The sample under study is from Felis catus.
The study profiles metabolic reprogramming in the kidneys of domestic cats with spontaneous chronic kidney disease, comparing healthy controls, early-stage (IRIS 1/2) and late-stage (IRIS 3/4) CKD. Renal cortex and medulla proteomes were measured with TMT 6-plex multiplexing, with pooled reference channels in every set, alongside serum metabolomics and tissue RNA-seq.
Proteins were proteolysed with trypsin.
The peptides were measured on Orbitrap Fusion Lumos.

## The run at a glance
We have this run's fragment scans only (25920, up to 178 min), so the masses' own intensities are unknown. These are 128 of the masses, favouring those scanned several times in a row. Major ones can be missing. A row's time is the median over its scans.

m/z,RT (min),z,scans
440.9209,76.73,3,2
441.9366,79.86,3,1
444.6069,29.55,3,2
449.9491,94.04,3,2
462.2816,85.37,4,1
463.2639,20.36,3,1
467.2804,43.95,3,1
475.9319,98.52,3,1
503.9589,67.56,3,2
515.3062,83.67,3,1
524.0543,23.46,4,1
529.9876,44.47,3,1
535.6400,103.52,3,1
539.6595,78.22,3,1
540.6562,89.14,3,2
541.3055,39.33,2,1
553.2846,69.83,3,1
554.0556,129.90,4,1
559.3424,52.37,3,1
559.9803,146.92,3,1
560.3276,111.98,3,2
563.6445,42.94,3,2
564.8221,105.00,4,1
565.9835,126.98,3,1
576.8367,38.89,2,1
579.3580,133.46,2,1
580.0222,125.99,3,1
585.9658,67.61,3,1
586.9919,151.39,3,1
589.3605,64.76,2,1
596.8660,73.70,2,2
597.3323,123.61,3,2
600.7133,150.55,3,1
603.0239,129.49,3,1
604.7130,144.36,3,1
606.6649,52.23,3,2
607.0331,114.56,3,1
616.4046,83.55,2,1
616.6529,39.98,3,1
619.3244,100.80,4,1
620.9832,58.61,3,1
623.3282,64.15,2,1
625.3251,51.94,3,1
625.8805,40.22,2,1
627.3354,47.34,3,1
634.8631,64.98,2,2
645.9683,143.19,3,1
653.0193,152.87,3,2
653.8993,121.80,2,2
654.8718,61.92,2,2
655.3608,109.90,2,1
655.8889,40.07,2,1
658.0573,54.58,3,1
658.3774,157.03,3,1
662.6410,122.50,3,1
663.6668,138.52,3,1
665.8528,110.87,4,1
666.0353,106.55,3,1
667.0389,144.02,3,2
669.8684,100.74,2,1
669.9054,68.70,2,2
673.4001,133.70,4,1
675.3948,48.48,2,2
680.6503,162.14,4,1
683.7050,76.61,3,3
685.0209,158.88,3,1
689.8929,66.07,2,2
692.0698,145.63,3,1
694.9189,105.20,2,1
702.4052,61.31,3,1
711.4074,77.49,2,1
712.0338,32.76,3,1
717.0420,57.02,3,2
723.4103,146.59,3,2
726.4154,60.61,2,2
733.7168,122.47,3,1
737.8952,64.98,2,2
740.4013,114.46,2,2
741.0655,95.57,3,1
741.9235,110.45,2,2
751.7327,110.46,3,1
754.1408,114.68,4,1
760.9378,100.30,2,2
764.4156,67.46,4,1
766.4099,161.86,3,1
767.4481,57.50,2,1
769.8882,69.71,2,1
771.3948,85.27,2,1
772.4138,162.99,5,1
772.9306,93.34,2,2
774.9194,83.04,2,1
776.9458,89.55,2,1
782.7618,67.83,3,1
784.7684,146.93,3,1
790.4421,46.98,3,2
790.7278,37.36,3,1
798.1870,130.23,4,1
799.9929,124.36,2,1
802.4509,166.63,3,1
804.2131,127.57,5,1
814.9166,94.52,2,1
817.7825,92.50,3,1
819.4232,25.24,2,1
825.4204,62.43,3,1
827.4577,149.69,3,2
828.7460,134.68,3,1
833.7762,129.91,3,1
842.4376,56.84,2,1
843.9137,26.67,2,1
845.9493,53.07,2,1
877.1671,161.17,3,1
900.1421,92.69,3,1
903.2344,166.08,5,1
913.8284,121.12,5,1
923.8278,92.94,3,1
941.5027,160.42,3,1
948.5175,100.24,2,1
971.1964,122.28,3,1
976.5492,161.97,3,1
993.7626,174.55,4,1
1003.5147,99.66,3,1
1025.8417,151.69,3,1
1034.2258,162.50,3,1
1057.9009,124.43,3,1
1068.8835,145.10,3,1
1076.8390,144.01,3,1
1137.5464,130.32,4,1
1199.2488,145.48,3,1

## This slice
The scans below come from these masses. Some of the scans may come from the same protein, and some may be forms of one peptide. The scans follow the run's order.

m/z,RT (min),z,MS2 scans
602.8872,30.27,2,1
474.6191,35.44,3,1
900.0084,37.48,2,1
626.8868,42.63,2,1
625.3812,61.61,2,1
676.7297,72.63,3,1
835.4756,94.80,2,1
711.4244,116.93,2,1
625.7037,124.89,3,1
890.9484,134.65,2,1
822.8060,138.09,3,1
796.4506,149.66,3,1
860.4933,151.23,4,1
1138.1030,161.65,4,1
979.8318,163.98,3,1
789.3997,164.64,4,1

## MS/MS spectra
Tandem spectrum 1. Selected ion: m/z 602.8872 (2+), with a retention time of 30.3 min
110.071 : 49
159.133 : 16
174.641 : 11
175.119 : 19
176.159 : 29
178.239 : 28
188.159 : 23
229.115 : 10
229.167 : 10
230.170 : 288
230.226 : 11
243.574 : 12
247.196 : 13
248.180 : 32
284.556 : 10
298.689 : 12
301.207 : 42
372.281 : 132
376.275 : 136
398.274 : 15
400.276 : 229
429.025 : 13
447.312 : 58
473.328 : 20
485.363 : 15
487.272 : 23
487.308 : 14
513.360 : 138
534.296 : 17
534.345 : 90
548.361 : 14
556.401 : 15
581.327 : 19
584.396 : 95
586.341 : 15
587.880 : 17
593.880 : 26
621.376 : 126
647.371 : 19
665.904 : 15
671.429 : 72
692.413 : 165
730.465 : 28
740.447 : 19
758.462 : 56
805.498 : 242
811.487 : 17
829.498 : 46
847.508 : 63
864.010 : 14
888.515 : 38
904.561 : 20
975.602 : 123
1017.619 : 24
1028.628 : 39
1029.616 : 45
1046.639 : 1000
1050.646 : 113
Hits: unknown

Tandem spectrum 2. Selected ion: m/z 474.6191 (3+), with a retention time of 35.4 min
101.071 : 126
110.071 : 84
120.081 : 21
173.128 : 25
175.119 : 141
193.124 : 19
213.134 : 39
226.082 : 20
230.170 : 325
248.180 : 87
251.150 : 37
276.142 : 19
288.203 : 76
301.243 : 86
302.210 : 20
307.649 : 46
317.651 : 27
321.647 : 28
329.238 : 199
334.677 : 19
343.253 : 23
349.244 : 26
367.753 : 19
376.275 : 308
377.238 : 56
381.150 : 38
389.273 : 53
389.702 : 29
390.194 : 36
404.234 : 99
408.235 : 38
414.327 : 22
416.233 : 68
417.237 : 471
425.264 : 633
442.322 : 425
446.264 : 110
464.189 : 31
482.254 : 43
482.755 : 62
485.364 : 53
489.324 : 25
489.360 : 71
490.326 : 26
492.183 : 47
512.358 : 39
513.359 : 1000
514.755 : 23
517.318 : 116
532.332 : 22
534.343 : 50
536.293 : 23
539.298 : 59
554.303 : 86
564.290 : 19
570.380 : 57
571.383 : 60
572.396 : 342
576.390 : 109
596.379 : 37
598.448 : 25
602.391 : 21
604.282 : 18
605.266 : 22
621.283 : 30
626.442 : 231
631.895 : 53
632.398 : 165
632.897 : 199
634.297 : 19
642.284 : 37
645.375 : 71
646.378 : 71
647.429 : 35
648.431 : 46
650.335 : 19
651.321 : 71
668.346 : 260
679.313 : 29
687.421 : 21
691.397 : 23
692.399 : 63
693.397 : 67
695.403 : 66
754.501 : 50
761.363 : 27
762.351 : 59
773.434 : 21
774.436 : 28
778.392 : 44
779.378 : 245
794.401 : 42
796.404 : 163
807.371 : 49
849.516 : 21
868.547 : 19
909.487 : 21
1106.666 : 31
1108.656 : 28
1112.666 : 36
Hits:
  [+229.1629]-VLAIQNEHIR, probability 99%
From: Lysosomal alpha-mannosidase (MAN2B1, O46432)
Interpreted peaks: 101.07 is imm. Q, 110.07 is imm. H, 175.12 is y1, 213.13 is y3 2+, 230.17 is whole tag, 251.15 is int. HI, 288.20 is y2, 301.24 is a1, 329.24 is b1, 334.68 is y5 2+, 381.15 is int. NEH, 389.70 is y6-H2O 2+, 390.19 is y6-NH3 2+, 408.24 is y3-NH3, 414.33 is a2, 425.26 is y3, 442.32 is b2, 482.25 is y8-NH3 2+, 485.36 is a3, 513.36 is b3, 536.29 is y4-H2O, 554.30 is y4, 598.45 is a4, 626.44 is b4, 650.34 is y5-H2O, 651.32 is y5-NH3, 668.35 is y5, 754.50 is b5, 778.39 is y6-H2O, 779.38 is y6-NH3, 796.40 is y6, 868.55 is b6, 909.49 is y7

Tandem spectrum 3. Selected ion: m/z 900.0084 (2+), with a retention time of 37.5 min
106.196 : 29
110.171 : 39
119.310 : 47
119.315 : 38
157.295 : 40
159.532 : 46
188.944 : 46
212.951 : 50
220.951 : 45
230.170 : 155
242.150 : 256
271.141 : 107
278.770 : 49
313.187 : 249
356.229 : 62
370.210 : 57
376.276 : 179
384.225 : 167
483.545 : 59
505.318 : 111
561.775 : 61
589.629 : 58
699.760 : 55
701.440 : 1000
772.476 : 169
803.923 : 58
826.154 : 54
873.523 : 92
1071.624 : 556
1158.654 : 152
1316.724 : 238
Hits:
  LQAAVGTSPTTAPVEK[+229.1629], probability 99%
From: Apolipoprotein E (NOP53, A0ABI7Y5R7)
Interpreted peaks: 230.17 is whole tag, 242.15 is b2, 271.14 is int. QAA, 313.19 is b3, 356.23 is a4, 370.21 is int. QAAV, 376.28 is y1, 384.23 is b4, 505.32 is y2, 701.44 is y4, 772.48 is y5, 873.52 is y6, 1071.62 is y8, 1158.65 is y9, 1316.72 is y11

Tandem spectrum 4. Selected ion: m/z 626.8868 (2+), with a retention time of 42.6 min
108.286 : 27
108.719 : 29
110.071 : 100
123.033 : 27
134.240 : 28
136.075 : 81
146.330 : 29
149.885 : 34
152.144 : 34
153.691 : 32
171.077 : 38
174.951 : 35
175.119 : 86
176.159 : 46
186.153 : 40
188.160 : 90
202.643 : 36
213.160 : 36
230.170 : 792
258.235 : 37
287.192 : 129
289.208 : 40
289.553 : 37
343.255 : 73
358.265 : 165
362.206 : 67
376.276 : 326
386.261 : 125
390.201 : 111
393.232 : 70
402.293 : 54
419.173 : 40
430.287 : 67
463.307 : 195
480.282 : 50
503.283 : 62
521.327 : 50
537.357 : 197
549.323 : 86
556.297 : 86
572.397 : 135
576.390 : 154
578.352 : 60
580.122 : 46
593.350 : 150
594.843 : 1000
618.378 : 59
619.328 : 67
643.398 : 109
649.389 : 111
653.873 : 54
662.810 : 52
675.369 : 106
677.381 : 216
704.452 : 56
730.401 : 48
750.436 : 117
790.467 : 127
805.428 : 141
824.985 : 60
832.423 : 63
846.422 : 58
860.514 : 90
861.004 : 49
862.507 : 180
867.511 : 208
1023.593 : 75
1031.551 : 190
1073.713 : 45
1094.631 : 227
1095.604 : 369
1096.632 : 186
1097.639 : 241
Hits:
  [+229.1629]-GVYQISK[+229.1629], probability 99%
From: EMAP like 4 (EML4, A0ABI7Z535)
Interpreted peaks: 136.08 is imm. Y, 230.17 is whole tag, 287.19 is b1, 358.27 is a2, 376.28 is y1, 386.26 is b2, 463.31 is y2, 521.33 is a3, 549.32 is b3, 576.39 is y3, 618.38 is prec-NH3 2+, 677.38 is b4, 704.45 is y4, 790.47 is b5, 867.51 is y5
Apparently also in the isolation window: [+229.1629]-C[+57.0215]ITAMAK[+229.1629], 2+, precursor 626.86. Ions: 503.28 is b2, 578.35 is y3, 649.39 is y4, 675.37 is b4, 750.44 is y5

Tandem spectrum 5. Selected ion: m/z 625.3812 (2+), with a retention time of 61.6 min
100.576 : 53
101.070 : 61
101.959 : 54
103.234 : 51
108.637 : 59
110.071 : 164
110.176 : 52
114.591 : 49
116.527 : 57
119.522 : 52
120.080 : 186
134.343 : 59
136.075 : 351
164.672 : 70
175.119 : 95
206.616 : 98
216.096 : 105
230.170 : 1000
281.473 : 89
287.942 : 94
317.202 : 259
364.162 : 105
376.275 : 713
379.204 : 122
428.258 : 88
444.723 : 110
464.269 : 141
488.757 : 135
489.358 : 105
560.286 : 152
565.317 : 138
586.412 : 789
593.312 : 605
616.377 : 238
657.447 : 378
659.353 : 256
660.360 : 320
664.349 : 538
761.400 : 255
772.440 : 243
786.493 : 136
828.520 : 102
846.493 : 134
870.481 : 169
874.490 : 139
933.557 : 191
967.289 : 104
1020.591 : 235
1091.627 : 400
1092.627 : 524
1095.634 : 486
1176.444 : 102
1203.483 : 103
Hits:
  [+229.1629]-SFEAPIK[+229.1629], probability 99%
From: Histocompatibility minor 13 (HM13, A0ABI8AL70)
Interpreted peaks: 120.08 is imm. F, 230.17 is whole tag, 317.20 is b1, 376.28 is y1, 464.27 is b2, 489.36 is y2, 565.32 is a3, 586.41 is y3, 593.31 is b3, 616.38 is prec-H2O 2+, 657.45 is y4, 664.35 is b4, 761.40 is b5, 786.49 is y5, 846.49 is a6, 874.49 is b6, 933.56 is y6

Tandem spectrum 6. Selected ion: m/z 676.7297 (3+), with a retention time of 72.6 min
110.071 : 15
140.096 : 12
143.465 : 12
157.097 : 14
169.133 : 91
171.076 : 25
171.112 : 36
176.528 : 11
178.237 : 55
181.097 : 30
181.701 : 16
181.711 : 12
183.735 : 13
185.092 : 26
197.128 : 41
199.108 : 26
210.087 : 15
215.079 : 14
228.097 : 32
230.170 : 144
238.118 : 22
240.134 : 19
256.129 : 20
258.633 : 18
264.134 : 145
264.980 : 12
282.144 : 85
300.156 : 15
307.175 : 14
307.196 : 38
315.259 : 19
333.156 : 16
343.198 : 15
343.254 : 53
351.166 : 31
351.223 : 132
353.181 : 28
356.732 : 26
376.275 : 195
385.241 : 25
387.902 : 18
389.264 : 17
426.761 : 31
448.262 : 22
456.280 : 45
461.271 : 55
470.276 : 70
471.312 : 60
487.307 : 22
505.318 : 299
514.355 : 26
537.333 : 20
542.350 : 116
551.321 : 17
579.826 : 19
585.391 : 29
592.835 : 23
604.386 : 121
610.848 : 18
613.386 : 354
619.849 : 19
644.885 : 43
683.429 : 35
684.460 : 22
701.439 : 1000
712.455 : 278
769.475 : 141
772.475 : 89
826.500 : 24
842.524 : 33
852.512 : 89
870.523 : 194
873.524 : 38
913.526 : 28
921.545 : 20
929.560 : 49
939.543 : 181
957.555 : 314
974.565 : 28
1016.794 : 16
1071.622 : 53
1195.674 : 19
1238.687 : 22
Relative to scan 3, the neutral mass is about 229.17 Da heavier. The peaks in common include scan 3's y1, y2, y4, y5, y6 and y8. Moved by the same mass: scan 3's b2 to 471.31, b3 to 542.35, b4 to 613.39.
Hits:
  [+229.1629]-LQAAVGTSPTTAPVEK[+229.1629], probability 99%
From: Apolipoprotein E (NOP53, A0ABI7Y5R7)
Interpreted peaks: 157.10 is int. VG, 169.13 is int. PV-CO, 171.11 is int. AV, 181.10 is int. PT-H2O, 185.09 is int. SP, 197.13 is int. PV, 199.11 is int. PT, 230.17 is whole tag, 282.14 is int. PTT-H2O, 300.16 is int. PTT, 315.26 is a1, 343.25 is b1, 351.22 is y4 2+, 376.28 is y1, 471.31 is b2, 487.31 is y2-H2O, 505.32 is y2, 514.36 is a3, 542.35 is b3, 579.83 is y9 2+, 585.39 is a4, 604.39 is y3, 613.39 is b4, 683.43 is y4-H2O, 684.46 is a5, 701.44 is y4, 712.46 is b5, 769.48 is b6, 772.48 is y5, 842.52 is a7, 852.51 is b7-H2O, 870.52 is b7, 873.52 is y6, 929.56 is a8, 939.54 is b8-H2O, 957.56 is b8, 974.57 is y7, 1071.62 is y8, 1238.69 is b11-H2O

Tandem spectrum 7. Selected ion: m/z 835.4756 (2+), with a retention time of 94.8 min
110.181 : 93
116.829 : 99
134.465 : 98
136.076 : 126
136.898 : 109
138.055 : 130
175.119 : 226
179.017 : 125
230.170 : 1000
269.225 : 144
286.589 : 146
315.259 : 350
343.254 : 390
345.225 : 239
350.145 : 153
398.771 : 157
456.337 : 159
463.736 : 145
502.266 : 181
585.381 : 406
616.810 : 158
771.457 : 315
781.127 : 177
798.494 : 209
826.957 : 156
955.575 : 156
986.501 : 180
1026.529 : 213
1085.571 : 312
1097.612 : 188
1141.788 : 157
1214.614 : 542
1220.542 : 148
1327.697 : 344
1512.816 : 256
Hits:
  [+229.1629]-LIEVNGQNVEGLR, probability 99%
From: NHERF family PDZ scaffold protein 2 (NHERF2, A0ABI7W9G7)
Interpreted peaks: 175.12 is y1, 230.17 is whole tag, 315.26 is a1, 343.25 is b1, 345.23 is y3, 456.34 is b2, 585.38 is b3, 798.49 is b5, 826.96 is prec-NH3 2+, 986.50 is y9, 1085.57 is y10, 1097.61 is b8, 1214.61 is y11, 1327.70 is y12

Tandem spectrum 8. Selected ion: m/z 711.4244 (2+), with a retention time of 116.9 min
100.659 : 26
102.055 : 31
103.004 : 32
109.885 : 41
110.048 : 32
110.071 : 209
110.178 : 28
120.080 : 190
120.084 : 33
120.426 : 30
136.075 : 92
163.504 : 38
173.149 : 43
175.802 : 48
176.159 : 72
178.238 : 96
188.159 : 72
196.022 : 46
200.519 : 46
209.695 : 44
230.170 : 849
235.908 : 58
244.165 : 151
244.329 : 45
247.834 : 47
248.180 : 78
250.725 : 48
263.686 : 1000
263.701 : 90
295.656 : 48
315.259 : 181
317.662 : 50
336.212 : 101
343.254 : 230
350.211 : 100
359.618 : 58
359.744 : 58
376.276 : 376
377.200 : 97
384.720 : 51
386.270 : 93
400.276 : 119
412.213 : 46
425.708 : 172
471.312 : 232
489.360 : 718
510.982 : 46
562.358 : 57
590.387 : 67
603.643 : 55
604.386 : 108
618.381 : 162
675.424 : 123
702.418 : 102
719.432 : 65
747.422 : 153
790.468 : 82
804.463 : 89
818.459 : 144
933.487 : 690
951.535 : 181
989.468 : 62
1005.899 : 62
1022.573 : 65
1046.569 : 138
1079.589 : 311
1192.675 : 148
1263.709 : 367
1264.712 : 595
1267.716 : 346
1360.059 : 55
Hits:
  [+229.1629]-LGAFEADLK[+229.1629], probability 99%
From: Utrophin (UTRN, A0ABI7X2K6)
Interpreted peaks: 102.06 is imm. E, 120.08 is imm. F, 230.17 is whole tag, 315.26 is a1, 343.25 is b1, 376.28 is y1, 400.28 is b2, 471.31 is b3, 489.36 is y2, 590.39 is a4, 604.39 is y3, 618.38 is b4, 675.42 is y4, 702.42 is prec-H2O 2+, 719.43 is a5, 747.42 is b5, 790.47 is a6, 804.46 is y5, 818.46 is b6, 933.49 is b7, 951.54 is y6, 1022.57 is y7, 1046.57 is b8, 1079.59 is y8

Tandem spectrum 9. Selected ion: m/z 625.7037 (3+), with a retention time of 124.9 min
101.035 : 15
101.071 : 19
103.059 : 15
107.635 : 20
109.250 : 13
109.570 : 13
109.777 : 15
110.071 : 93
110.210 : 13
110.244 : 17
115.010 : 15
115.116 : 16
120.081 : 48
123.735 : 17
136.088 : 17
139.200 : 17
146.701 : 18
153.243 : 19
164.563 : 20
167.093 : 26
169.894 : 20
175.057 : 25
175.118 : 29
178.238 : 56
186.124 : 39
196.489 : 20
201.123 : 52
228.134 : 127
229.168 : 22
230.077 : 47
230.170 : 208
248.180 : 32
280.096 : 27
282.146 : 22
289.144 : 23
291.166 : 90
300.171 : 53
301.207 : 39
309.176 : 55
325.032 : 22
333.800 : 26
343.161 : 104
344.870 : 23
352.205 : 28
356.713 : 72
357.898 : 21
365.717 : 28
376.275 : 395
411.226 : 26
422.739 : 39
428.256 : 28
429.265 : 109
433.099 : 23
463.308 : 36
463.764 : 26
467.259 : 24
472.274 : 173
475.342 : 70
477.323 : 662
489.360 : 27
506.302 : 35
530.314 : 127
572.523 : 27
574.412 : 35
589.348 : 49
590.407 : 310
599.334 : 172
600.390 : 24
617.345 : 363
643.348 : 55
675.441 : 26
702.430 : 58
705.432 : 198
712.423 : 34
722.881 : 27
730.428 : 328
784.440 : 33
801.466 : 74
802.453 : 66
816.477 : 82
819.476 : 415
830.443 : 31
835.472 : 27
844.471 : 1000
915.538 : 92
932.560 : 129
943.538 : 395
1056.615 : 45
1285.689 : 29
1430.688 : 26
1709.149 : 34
Hits:
  [+229.1629]-AQTSLNVLNDLTK[+229.1629], probability 99%
From: Utrophin (UTRN, A0ABI7X2K6)
Interpreted peaks: 101.07 is imm. Q, 201.12 is int. SL, 228.13 is int. LN, 230.08 is int. ND, 230.17 is whole tag, 301.21 is b1, 343.16 is int. LND, 376.28 is y1, 429.27 is b2, 477.32 is y2, 530.31 is b3, 589.35 is a4, 590.41 is y3, 599.33 is b4-H2O, 617.35 is b4, 702.43 is a5, 705.43 is y4, 712.42 is b5-H2O, 730.43 is b5, 801.47 is y5-H2O, 802.45 is y5-NH3, 816.48 is a6, 819.48 is y5, 844.47 is b6, 915.54 is y6-NH3, 932.56 is y6, 943.54 is b7, 1056.62 is b8, 1285.69 is b10

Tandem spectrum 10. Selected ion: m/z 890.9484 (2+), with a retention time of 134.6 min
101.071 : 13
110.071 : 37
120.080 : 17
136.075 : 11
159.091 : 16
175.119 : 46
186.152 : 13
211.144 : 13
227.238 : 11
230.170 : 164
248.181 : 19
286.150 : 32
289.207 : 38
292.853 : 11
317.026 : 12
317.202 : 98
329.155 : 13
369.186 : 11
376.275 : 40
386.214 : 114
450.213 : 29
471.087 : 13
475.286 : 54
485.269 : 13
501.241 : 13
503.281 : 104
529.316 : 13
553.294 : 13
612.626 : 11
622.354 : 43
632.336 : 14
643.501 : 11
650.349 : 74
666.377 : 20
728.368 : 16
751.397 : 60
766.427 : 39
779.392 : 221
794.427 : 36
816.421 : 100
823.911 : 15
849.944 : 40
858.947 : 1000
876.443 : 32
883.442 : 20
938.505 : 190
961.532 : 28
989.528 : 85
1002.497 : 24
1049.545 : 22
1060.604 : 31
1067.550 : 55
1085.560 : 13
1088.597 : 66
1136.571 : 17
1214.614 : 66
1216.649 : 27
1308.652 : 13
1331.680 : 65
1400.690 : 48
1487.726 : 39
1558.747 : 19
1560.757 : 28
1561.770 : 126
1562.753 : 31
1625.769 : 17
Hits:
  [+229.1629]-SWFEPLVQDM[+15.9949]QR, probability 99%
From: Apolipoprotein E (NOP53, A0ABI7Y5R7)
Interpreted peaks: 101.07 is imm. Q, 120.08 is imm. F, 159.09 is imm. W, 175.12 is y1, 230.17 is whole tag, 286.15 is y2-NH3, 289.21 is a1, 317.20 is b1, 386.21 is y3-CH4SO, 450.21 is y3, 475.29 is a2, 485.27 is b2-H2O, 501.24 is y4-CH4SO, 503.28 is b2, 553.29 is int. PLVQD, 622.35 is a3, 632.34 is b3-H2O, 650.35 is b3, 728.37 is y6-CH4SO, 751.40 is a4, 779.39 is b4, 858.95 is prec-CH4SO 2+, 876.44 is b5, 938.51 is y8-CH4SO, 961.53 is a6, 989.53 is b6, 1002.50 is y8, 1060.60 is a7, 1067.55 is y9-CH4SO, 1088.60 is b7, 1214.61 is y10-CH4SO, 1216.65 is b8, 1331.68 is b9, 1400.69 is y11-CH4SO

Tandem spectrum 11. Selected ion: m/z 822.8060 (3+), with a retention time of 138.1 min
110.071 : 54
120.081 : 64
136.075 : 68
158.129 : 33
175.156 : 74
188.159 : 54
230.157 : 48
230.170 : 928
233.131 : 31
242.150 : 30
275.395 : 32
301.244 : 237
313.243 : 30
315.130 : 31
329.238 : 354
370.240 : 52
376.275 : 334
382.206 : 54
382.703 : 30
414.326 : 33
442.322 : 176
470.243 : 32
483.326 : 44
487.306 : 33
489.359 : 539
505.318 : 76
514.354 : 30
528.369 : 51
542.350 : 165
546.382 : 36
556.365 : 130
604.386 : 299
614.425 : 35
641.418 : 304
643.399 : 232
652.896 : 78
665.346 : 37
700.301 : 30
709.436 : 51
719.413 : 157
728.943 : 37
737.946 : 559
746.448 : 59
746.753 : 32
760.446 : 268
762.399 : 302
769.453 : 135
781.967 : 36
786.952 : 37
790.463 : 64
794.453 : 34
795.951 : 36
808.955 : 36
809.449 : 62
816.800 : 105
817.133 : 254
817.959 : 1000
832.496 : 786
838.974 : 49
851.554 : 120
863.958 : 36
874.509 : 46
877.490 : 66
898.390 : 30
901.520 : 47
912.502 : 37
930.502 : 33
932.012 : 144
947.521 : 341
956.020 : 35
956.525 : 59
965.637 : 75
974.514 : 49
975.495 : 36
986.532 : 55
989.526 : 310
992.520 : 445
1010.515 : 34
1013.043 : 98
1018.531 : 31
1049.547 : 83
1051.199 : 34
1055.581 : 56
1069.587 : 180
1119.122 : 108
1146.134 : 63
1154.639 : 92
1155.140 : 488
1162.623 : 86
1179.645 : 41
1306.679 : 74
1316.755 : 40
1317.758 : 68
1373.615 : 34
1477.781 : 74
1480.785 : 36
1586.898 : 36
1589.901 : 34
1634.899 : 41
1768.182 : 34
Hits: not identified
Seems to contain ions of: [+229.1629]-AIGAVPLIQGEYM[+15.9949]IPC[+57.0215]EK[+229.1629], 3+, precursor 821.78. Ions: 376.28 is y1, 505.32 is y2, 542.35 is b4, 641.42 is b5, 665.35 is y3, 762.40 is y4, 851.55 is b7

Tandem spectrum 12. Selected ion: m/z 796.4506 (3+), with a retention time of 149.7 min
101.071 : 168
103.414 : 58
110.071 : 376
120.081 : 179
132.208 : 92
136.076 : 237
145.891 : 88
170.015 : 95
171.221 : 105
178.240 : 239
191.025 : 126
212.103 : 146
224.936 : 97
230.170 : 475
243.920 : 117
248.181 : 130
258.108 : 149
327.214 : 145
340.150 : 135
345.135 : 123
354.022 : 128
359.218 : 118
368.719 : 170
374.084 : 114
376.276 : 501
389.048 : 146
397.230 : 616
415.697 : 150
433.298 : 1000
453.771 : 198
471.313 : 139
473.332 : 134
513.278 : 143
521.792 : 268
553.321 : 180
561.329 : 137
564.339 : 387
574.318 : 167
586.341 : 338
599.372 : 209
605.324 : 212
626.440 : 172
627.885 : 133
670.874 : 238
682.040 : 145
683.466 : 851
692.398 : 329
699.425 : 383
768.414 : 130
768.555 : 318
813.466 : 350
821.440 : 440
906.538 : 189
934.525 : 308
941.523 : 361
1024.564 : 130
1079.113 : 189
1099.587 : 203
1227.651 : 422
Hits:
  [+229.1629]-LNELNQTGQILLEQMGK[+229.1629], probability 99%
From: Utrophin (UTRN, A0ABI7X2K6)
Interpreted peaks: 101.07 is imm. Q, 230.17 is whole tag, 376.28 is y1, 433.30 is y2, 564.34 is y3, 586.34 is b3, 692.40 is y4, 699.43 is b4, 813.47 is b5, 821.44 is y5, 934.53 is y6, 941.52 is b6, 1024.56 is b7-H2O, 1099.59 is b8, 1227.65 is b9

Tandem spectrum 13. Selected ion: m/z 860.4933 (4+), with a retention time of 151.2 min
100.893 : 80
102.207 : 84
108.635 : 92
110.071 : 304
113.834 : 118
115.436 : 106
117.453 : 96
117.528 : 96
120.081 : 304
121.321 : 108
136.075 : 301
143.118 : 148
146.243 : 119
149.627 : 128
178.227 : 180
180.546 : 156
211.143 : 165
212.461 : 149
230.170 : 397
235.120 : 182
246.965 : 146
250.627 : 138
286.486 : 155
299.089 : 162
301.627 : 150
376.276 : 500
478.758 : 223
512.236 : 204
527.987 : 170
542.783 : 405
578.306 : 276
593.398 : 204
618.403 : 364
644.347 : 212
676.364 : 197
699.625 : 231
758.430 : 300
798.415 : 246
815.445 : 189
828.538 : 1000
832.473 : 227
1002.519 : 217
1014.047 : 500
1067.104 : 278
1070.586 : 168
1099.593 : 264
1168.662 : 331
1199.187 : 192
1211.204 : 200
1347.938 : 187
Hits:
  [+229.1629]-LHITDM[+15.9949]VLPHLPGLEDLGIQATPLELK[+229.1629] picked at isotope +1, probability 90%
From: NADH dehydrogenase [ubiquinone] 1 alpha subcomplex subunit 9, mitochondrial (NDUFA9, A0ABI7ZGA4)
Interpreted peaks: 110.07 is imm. H, 230.17 is whole tag, 376.28 is y1, 478.76 is b6 2+, 512.24 is int. PGLED, 593.40 is b3, 618.40 is y3, 676.36 is b16 3+, 758.43 is b11 2+, 828.54 is y5, 1014.05 is b16 2+, 1070.59 is b17 2+, 1168.66 is b8

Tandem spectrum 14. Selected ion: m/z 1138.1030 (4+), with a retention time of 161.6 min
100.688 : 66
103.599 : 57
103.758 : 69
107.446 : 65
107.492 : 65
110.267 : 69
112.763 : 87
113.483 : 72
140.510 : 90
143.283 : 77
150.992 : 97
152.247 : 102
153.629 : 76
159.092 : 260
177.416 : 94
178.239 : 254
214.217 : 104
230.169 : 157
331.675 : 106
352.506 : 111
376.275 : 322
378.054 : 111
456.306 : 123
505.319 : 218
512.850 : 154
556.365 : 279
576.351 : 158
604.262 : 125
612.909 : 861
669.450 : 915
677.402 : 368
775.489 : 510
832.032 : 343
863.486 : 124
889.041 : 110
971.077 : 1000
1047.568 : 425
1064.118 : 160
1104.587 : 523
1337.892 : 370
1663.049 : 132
Hits:
  [+229.1629]-GGK[+229.1629]PLLSLLPDIYDWPVATENWEQTYGPSWTAEK[+229.1629], probability 90%
From: Neprilysin (MME, A0ABI7WS94)
Interpreted peaks: 159.09 is imm. W, 230.17 is whole tag, 376.28 is y1, 456.31 is b5 2+, 505.32 is y2, 512.85 is b6 2+, 556.37 is b7 2+, 576.35 is y3, 604.26 is int. PDIYD, 612.91 is b8 2+, 669.45 is b9 2+, 677.40 is y4, 775.49 is b11 2+, 832.03 is b12 2+, 863.49 is y5, 971.08 is b14 2+, 1047.57 is y7, 1064.12 is b15 2+, 1104.59 is y8, 1337.89 is b9, 1663.05 is b12

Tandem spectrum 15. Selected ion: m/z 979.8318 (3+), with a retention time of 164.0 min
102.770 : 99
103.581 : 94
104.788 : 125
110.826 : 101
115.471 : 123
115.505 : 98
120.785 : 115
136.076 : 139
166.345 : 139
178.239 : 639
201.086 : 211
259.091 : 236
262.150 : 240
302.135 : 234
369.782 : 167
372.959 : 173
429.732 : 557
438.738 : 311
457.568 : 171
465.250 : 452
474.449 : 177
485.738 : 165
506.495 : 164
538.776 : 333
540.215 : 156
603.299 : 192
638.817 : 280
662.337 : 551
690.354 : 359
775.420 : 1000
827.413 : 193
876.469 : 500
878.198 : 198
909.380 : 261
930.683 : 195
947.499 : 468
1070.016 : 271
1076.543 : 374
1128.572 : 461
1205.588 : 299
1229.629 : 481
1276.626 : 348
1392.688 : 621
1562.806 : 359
Hits:
  [+229.1629]-DGPYITAEEAVAVYTTTVHWLESR, probability 99%
From: MPN domain-containing protein (PRPF8, A0ABI8AJX8)
Interpreted peaks: 136.08 is imm. Y, 201.09 is int. AE, 259.09 is int. EE, 262.15 is y2, 302.14 is int. TAE, 662.34 is b4, 690.35 is y5, 775.42 is b5, 827.41 is y6, 876.47 is b6, 947.50 is b7, 1076.54 is b8, 1128.57 is y9, 1205.59 is b9, 1229.63 is y10, 1276.63 is b10, 1392.69 is y11, 1562.81 is y13

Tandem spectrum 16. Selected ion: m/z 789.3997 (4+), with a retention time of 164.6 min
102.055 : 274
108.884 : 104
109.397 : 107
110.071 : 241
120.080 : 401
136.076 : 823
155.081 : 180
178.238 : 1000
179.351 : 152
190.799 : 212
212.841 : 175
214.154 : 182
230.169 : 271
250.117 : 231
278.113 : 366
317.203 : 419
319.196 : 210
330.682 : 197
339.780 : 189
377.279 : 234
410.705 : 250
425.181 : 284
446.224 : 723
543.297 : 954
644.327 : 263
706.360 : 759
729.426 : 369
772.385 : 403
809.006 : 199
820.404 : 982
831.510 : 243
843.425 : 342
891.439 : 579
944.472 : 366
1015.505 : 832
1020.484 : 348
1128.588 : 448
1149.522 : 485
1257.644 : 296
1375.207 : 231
Hits:
  [+229.1629]-SPEYNAEELVNYFLQLATAQGQHFR, probability 99%
From: Lysosomal alpha-mannosidase (MAN2B1, O46432)
Interpreted peaks: 102.06 is imm. E, 110.07 is imm. H, 120.08 is imm. F, 136.08 is imm. Y, 230.17 is whole tag, 250.12 is int. YN-CO, 278.11 is int. YN, 317.20 is b1, 425.18 is int. NYF, 543.30 is b3, 644.33 is y5, 706.36 is b4, 772.39 is y6, 820.40 is b5, 843.43 is y7, 891.44 is b6, 944.47 is y8, 1015.51 is y9, 1020.48 is b7, 1128.59 is y10, 1149.52 is b8

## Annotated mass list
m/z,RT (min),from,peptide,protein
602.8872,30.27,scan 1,no label,-
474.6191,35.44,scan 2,[+229.1629]-VLAIQNEHIR,MAN2B1
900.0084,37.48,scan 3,LQAAVGTSPTTAPVEK[+229.1629],NOP53
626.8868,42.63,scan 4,[+229.1629]-GVYQISK[+229.1629],EML4
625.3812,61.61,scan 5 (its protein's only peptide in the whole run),[+229.1629]-SFEAPIK[+229.1629],HM13 (rests on one peptide)
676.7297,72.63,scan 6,[+229.1629]-LQAAVGTSPTTAPVEK[+229.1629],NOP53
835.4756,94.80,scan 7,[+229.1629]-LIEVNGQNVEGLR,NHERF2
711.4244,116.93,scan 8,[+229.1629]-LGAFEADLK[+229.1629],UTRN
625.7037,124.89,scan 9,[+229.1629]-AQTSLNVLNDLTK[+229.1629],UTRN
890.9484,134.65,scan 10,[+229.1629]-SWFEPLVQDM[+15.9949]QR,NOP53
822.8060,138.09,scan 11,no label,-
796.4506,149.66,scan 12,[+229.1629]-LNELNQTGQILLEQMGK[+229.1629],UTRN
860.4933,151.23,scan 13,[+229.1629]-LHITDM[+15.9949]VLPHLPGLEDLGIQATPLELK[+229.1629] picked at isotope +1,NDUFA9
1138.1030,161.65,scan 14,[+229.1629]-GGK[+229.1629]PLLSLLPDIYDWPVATENWEQTYGPSWTAEK[+229.1629],MME
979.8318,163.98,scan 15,[+229.1629]-DGPYITAEEAVAVYTTTVHWLESR,PRPF8
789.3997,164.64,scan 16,[+229.1629]-SPEYNAEELVNYFLQLATAQGQHFR,MAN2B1

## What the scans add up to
- Scans 2 and 16: 2 peptides of Lysosomal alpha-mannosidase (MAN2B1, O46432). These scans cover residues 285-309 and 602-611 of its 1007 residues.
- Scans 3, 6 and 10: 2 peptides of Apolipoprotein E (NOP53, A0ABI7Y5R7). These scans cover residues 483-494 and 503-518 of its 519 residues.
- Scans 8, 9 and 12: 3 peptides of Utrophin (UTRN, A0ABI7X2K6). These scans cover residues 748-764, 933-945 and 1021-1029 of its 3436 residues.